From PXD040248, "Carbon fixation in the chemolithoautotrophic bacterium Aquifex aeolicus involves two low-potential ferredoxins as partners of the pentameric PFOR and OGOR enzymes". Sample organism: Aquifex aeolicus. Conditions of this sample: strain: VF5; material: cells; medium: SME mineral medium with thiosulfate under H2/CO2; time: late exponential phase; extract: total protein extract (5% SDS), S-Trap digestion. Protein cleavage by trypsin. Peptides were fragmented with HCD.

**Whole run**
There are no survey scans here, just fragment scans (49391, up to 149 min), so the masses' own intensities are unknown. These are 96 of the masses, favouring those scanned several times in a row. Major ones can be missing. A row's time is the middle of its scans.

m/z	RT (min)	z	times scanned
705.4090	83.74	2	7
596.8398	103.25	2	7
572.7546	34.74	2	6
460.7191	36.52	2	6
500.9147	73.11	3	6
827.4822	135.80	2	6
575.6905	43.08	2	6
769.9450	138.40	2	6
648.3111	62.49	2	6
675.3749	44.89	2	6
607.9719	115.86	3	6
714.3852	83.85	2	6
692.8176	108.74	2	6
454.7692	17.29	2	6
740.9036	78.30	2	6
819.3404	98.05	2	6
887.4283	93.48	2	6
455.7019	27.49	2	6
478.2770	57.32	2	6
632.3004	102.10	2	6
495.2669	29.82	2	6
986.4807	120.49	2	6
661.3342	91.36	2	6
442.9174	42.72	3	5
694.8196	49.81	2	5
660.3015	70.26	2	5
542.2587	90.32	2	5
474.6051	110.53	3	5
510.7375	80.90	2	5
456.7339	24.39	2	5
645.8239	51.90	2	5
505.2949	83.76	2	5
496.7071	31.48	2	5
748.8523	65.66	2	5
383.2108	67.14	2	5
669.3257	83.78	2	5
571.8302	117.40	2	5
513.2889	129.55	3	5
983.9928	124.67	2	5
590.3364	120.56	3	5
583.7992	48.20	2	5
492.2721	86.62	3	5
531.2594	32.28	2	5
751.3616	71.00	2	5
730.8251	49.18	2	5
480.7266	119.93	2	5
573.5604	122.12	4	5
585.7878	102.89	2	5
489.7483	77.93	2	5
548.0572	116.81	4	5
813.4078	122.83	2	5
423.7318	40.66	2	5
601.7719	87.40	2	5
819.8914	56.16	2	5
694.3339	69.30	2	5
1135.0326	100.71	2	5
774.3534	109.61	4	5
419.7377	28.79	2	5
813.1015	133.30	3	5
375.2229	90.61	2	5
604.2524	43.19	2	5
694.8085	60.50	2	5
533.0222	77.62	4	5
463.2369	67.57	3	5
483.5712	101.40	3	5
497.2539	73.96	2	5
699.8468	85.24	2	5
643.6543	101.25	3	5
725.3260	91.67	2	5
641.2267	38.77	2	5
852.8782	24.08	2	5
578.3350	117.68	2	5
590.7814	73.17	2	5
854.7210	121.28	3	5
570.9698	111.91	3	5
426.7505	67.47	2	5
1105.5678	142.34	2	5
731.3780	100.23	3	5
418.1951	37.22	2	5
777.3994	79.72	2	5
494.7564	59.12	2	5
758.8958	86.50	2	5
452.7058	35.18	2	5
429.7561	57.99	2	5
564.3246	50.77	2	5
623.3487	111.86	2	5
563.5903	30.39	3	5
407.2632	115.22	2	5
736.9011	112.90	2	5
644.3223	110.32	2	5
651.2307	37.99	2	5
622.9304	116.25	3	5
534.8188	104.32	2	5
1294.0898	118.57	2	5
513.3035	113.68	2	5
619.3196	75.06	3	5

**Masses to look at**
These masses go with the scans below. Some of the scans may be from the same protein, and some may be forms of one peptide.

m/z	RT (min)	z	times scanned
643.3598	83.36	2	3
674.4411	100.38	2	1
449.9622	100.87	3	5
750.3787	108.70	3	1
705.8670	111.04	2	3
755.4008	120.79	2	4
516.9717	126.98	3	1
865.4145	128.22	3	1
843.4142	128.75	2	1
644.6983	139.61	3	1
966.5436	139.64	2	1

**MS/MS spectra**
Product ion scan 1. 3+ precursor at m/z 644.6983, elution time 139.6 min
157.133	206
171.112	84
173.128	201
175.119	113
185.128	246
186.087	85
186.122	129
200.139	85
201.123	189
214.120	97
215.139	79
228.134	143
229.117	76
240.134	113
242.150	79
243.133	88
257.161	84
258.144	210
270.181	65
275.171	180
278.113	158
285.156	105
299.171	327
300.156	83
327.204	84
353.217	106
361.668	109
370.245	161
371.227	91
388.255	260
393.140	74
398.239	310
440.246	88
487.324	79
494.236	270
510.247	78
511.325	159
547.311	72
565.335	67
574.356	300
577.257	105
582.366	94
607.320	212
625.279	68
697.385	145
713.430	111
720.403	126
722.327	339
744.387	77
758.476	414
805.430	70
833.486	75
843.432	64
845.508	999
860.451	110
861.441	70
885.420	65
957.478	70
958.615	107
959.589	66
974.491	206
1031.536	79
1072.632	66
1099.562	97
Sequence: IANVLADYNISIASVLQK (99%)
Marked peaks:
  157.13 a2
  173.13 IS-CO internal
  185.13 b2
  186.09 AN internal
  186.12 NV-CO internal
  200.14 NI-CO internal
  201.12 IS internal
  214.12 NV internal
  228.13 NI internal
  242.15 LQ internal
  257.16 y2-H2O
  258.14 y2-NH3
  275.17 y2
  278.11 YN internal
  285.16 ANV internal
  299.17 b3
  300.16 LAD internal
  327.20 NVL internal
  370.25 y3-H2O
  371.23 y3-NH3
  388.26 y3
  393.14 DYN internal
  398.24 b4
  487.32 y4
  511.33 b5
  565.34 b6-NH3
  574.36 y5
  582.37 b6
  697.39 b7
  758.48 y7
  843.43 b8-NH3
  845.51 y8
  860.45 b8
  974.49 b9
  1072.63 y10

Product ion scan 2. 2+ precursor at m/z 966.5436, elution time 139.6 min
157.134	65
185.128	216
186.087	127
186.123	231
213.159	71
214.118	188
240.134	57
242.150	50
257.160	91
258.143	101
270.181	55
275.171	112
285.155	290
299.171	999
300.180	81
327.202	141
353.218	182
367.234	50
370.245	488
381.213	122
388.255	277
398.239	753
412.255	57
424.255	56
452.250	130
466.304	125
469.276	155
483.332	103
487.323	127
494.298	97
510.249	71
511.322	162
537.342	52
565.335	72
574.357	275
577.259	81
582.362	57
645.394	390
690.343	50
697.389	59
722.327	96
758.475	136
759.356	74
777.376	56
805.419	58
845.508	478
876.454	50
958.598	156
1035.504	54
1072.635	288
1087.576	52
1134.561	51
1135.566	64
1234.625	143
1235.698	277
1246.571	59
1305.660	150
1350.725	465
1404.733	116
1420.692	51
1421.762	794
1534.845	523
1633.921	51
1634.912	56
Same neutral mass as scan 1, in a different charge state and at about the same time. Shared peaks include scan 1's b7, y2, y3, y4, y5, y7, y8 and y10.
Sequence: IANVLADYNISIASVLQK (99%)
Marked peaks:
  157.13 a2
  185.13 b2
  186.09 AN internal
  186.12 NV-CO internal
  213.16 VL internal
  214.12 NV internal
  242.15 LQ internal
  257.16 y2-H2O
  258.14 y2-NH3
  275.17 y2
  285.16 ANV internal
  299.17 b3
  327.20 NVL internal
  370.25 y3-H2O
  381.21 b4-NH3
  388.26 y3
  398.24 b4
  483.33 a5
  487.32 y4
  494.30 b5-NH3
  511.32 b5
  565.34 b6-NH3
  574.36 y5
  582.36 b6
  645.39 y6
  697.39 b7
  758.48 y7
  845.51 y8
  958.60 y9
  1072.64 y10
  1087.58 b10
  1235.70 y11
  1350.73 y12
  1404.73 y13-NH3
  1421.76 y13
  1534.85 y14
  1633.92 y15
  1634.91 y15 iso1

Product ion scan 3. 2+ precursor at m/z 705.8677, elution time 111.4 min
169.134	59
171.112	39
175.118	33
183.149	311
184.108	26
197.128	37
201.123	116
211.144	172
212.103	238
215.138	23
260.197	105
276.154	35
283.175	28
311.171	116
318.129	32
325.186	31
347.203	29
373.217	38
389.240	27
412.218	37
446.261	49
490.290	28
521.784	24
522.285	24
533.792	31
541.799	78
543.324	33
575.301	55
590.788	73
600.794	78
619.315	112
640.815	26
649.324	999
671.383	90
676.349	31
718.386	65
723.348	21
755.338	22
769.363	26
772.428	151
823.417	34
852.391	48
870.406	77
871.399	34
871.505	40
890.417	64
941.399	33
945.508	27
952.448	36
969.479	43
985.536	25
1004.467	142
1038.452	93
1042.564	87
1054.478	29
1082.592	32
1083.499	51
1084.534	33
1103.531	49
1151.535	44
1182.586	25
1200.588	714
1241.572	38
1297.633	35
Sequence: LPPVNWEEGELK (99%)
Marked peaks:
  169.13 PV-CO internal
  183.15 a2
  197.13 PV internal
  211.14 b2
  260.20 y2
  311.17 PVN internal
  389.24 y3
  446.26 y4
  575.30 y5
  600.79 y10++
  640.82 y11-NH3++
  649.32 y11++
  723.35 PPVNWE internal
  755.34 PVNWEE internal
  890.42 y7
  1004.47 y8
  1103.53 y9
  1151.54 b10
  1182.59 y10-H2O
  1200.59 y10
  1297.63 y11

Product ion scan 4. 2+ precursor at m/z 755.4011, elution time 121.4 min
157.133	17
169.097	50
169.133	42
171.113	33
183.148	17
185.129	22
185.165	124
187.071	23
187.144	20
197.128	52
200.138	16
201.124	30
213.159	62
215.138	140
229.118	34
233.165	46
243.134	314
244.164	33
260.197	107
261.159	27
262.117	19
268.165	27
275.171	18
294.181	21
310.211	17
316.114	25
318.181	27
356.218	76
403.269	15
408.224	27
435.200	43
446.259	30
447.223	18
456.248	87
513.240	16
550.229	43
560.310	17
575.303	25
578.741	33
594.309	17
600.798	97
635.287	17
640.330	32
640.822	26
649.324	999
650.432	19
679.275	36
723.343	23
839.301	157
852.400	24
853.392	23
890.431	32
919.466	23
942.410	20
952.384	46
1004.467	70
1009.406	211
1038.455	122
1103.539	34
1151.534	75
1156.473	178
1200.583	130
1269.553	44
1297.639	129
Relative to scan 3, the neutral mass is about 99.07 Da heavier. Shared peaks include that scan's y5, y7, y8, y9, y10, y10++, y11 and y11++. Shifted by that mass: scan 3's b2 to 310.21 (b3 here).
Sequence: VLPPVNWEEGELK (99%)
Marked peaks:
  169.13 PV-CO internal
  185.17 a2
  187.07 EG internal
  197.13 PV internal
  213.16 b2
  260.20 y2
  294.18 PPV internal
  310.21 b3
  316.11 EEG internal
  408.22 PPVN internal
  446.26 y4
  575.30 y5
  600.80 y10++
  649.32 y11++
  723.34 PPVNWE internal
  890.43 y7
  1004.47 y8
  1103.54 y9
  1200.58 y10
  1297.64 y11
Probable second peptide in the scan: LEIFGIC(cam)EDC(cam)QK (2+), giving b2 243.13, y2 275.17, b3 356.22, y3 435.20, y4 550.23, b5 560.31, y5 679.28, y6 839.30, y7 952.38, y8 1009.41, y9 1156.47, y10 1269.55

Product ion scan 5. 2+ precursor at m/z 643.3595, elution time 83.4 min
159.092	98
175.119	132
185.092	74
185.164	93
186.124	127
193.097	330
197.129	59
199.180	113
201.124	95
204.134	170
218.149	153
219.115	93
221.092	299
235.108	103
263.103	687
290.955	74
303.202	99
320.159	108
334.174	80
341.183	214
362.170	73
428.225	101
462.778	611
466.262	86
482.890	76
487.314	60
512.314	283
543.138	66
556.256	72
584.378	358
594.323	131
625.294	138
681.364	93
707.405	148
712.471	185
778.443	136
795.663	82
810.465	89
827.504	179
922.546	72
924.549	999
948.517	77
Sequence: FDVPDKPGVLAK (99%)
Marked peaks:
  197.13 VP internal
  201.12 y2-NH3
  218.15 y2
  235.11 a2
  263.10 b2
  334.17 a3
  341.18 PDK internal
  362.17 b3
  462.78 y9++
  512.31 y10++
  584.38 y6
  594.32 PDKPGV internal
  712.47 y7
  810.47 y8-NH3
  827.50 y8
  924.55 y9

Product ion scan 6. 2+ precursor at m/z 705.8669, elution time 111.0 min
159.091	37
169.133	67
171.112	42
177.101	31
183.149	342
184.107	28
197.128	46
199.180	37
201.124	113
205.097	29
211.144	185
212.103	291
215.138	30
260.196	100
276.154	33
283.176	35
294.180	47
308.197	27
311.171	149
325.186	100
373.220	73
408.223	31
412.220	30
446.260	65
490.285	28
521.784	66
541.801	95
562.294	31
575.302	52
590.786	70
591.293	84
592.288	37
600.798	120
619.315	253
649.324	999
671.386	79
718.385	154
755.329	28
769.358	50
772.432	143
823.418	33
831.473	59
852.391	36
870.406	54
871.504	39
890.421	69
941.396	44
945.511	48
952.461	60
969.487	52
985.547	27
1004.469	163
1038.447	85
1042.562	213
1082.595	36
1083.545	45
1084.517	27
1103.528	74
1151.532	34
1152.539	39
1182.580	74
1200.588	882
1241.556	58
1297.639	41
Same precursor as scan 3 and at about the same time. Recurring here: that scan's y5, y7, y8, y9, y10, y10++, y11 and y11++.
Sequence: LPPVNWEEGELK (99%)
Marked peaks:
  159.09 W immonium
  169.13 PV-CO internal
  183.15 a2
  197.13 PV internal
  211.14 b2
  260.20 y2
  294.18 PPV internal
  308.20 b3
  311.17 PVN internal
  408.22 PPVN internal
  446.26 y4
  575.30 y5
  592.29 y10-NH3++
  600.80 y10++
  649.32 y11++
  755.33 PVNWEE internal
  890.42 y7
  1004.47 y8
  1103.53 y9
  1151.53 b10
  1152.54 b10 iso1
  1182.58 y10-H2O
  1200.59 y10
  1297.64 y11

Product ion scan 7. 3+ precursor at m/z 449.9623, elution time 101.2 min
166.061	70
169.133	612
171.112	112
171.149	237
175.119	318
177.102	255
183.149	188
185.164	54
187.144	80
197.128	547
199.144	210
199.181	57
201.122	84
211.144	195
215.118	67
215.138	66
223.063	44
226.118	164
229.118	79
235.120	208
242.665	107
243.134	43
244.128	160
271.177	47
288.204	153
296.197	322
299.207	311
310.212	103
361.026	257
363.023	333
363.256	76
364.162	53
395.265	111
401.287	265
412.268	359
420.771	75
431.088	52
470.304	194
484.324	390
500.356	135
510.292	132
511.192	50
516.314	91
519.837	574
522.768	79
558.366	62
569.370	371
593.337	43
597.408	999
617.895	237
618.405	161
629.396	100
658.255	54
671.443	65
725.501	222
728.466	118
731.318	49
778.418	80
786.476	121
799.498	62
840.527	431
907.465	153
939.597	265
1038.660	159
Sequence: LPVVVDKPVLIR (99%)
Marked peaks:
  169.13 PV-CO internal
  171.15 VV-CO internal
  175.12 y1
  183.15 a2
  197.13 PV internal
  199.14 VV internal
  211.14 b2
  244.13 DK internal
  271.18 y2-NH3
  288.20 y2
  296.20 PVV internal
  299.21 y5++
  310.21 b3
  363.26 y6++
  395.27 PVVV internal
  401.29 y3
  412.27 y11+++
  420.77 y7++
  470.30 y8++
  500.36 y4
  510.29 PVVVD internal
  519.84 y9++
  569.37 y10++
  597.41 y5
  617.90 y11++
  725.50 y6
  840.53 y7
  939.60 y8
  1038.66 y9

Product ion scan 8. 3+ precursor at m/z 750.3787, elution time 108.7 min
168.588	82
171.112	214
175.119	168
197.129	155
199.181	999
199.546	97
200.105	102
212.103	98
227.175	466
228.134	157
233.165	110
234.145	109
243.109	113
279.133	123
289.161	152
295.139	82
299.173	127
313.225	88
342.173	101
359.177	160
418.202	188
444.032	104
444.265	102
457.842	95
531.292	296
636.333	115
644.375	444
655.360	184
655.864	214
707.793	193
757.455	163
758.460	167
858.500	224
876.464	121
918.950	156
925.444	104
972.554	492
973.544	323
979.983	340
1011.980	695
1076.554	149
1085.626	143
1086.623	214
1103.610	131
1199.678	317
Sequence: unidentified
Several fragments fit a peptide of similar m/z: VAQNLNTILLENR (2+), giving b2 171.11, y1 175.12, y2 289.16, b3 299.17, y3 418.20, y4 531.29, y5 644.38, y6 757.46, y7 858.50, y8 972.55, y9 1085.63, y10 1199.68

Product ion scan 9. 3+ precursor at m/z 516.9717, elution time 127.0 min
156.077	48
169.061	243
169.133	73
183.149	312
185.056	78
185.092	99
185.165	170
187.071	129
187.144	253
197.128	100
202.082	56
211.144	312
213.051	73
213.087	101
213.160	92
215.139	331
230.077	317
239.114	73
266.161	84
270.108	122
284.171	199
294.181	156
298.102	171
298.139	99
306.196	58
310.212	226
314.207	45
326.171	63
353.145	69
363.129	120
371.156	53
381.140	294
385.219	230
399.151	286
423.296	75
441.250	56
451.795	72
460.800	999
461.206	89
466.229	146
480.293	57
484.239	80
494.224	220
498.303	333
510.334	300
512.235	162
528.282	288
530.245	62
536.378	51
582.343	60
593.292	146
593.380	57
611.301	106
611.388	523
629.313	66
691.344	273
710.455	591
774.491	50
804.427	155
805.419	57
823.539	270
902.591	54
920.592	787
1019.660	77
Sequence: EGETIVPLVILTHK (99%)
Marked peaks:
  169.06 b2-H2O
  169.13 VP-CO internal
  183.15 PL-CO internal
  185.17 IV-CO internal
  187.07 b2
  187.14 TI-CO internal
  197.13 VP internal
  211.14 PL internal
  213.16 IV internal
  215.14 TI internal
  239.11 TH internal
  266.16 y2-H2O
  284.17 y2
  298.10 b3-H2O
  306.20 y5++
  310.21 IVP internal
  314.21 TIV internal
  385.22 y3
  399.15 b4-H2O
  423.30 IVPL internal
  451.80 y8-H2O++
  460.80 y8++
  480.29 y4-H2O
  498.30 y4
  510.33 y9++
  512.24 b5-H2O
  530.25 b5
  536.38 PLVIL internal
  593.38 y5-H2O
  611.30 b6-H2O
  611.39 y5
  629.31 b6
  710.46 y6
  823.54 y7
  920.59 y8
  1019.66 y9

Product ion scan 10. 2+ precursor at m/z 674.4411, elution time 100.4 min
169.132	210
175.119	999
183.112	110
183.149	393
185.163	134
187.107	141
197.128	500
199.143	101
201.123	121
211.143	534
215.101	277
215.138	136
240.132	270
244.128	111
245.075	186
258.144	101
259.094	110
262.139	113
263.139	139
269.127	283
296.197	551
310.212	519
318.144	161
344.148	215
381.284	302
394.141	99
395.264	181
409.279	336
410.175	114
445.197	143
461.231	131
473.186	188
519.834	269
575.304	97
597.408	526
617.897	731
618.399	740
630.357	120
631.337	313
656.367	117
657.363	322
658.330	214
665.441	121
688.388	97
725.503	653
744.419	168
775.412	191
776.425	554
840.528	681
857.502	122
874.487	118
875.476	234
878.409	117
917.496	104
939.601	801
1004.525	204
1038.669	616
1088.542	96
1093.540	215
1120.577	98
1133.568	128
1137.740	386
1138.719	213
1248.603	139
Same neutral mass as scan 7, in a different charge state. The peaks in common include that scan's y1, y5, y6, y7, y8, y9, y9++ and y11++.
Sequence: LPVVVDKPVLIR (99%)
Marked peaks:
  169.13 PV-CO internal
  175.12 y1
  183.15 a2
  197.13 PV internal
  199.14 VV internal
  211.14 b2
  244.13 DK internal
  296.20 PVV internal
  310.21 b3
  381.28 a4
  395.26 PVVV internal
  409.28 b4
  519.83 y9++
  597.41 y5
  617.90 y11++
  618.40 y11++ iso1
  665.44 prec-H2O++
  725.50 y6
  840.53 y7
  939.60 y8
  1038.67 y9
  1137.74 y10
Probable second peptide in the scan: VDEEVSLDEALK (2+), giving b2 215.10, b4 473.19, y5 575.30, y6 688.39, y8 874.49

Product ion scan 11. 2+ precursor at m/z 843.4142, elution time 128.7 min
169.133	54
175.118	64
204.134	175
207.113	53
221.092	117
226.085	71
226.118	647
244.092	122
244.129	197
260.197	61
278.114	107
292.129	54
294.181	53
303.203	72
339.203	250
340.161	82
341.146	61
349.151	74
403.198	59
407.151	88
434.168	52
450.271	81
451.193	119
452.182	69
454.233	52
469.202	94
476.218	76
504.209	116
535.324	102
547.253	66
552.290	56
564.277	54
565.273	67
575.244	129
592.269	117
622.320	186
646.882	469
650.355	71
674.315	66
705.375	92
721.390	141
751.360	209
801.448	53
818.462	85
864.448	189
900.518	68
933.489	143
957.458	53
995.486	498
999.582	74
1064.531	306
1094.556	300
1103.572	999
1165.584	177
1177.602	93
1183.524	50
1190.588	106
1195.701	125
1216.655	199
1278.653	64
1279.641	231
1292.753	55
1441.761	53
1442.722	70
Sequence: SGVYNAVMIEGDFVGK (99%)
Marked peaks:
  204.13 y2
  226.12 b3-H2O
  244.13 b3
  303.20 y3
  349.15 YNA internal
  450.27 y4
  504.21 b5-NH3
  564.28 a6
  575.24 b6-NH3
  592.27 b6
  622.32 y6
  674.32 b7-NH3
  751.36 y7
  864.45 y8
  995.49 y9
  1094.56 y10
  1165.58 y11
  1279.64 y12

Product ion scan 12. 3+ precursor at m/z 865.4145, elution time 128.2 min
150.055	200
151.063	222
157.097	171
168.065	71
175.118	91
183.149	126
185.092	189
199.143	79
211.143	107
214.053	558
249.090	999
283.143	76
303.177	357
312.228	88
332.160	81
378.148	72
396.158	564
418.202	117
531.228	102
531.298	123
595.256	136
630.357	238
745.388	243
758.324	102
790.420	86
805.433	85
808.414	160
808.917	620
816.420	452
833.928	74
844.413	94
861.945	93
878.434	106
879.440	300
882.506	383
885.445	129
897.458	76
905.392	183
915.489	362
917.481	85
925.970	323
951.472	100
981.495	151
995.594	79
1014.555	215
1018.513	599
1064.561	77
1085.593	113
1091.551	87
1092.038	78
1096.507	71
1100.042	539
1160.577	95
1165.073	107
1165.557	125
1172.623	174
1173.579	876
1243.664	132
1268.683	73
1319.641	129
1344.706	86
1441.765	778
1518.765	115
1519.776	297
Sequence: TM(ox)FYGQGAGSHPTASAVVADVIDAGR (99%)
Marked peaks:
  175.12 y1
  185.09 b2-CH4SO
  199.14 VV internal
  249.09 b2
  303.18 y3
  332.16 b3-CH4SO
  378.15 b3-H2O
  396.16 b3
  418.20 y4
  630.36 y6
  745.39 y7
  816.42 y8
  861.95 y18++
  897.46 y19++
  915.49 y9
  925.97 y20++
  981.50 y21-NH3++
  1014.56 y10
  1018.51 y22++
  1085.59 y11
  1100.04 y23++
  1165.07 y24-NH3++
  1172.62 y12
  1173.58 y24++
  1243.66 y13
  1344.71 y14
  1441.77 y15

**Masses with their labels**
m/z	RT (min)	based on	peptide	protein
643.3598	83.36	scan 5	FDVPDKPGVLAK	thrA
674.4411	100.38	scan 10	LPVVVDKPVLIR	thrA
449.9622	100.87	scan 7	LPVVVDKPVLIR	thrA
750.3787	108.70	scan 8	unknown	-
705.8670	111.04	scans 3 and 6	LPPVNWEEGELK	thrA
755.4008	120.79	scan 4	VLPPVNWEEGELK	thrA
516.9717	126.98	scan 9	EGETIVPLVILTHK	thrA
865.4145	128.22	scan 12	TM(ox)FYGQGAGSHPTASAVVADVIDAGR	thrA
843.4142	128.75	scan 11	SGVYNAVMIEGDFVGK	thrA
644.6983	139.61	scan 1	IANVLADYNISIASVLQK	thrA
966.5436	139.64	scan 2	IANVLADYNISIASVLQK	thrA

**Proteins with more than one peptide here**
- Scans 1, 2, 3, 4, 5, 6, 7, 9, 10, 11 and 12: 8 peptides of Homoserine dehydrogenase (thrA, O67677). These scans cover residues 276-317, 325-337, 350-379, 389-402 and 418-429 of its 435 residues.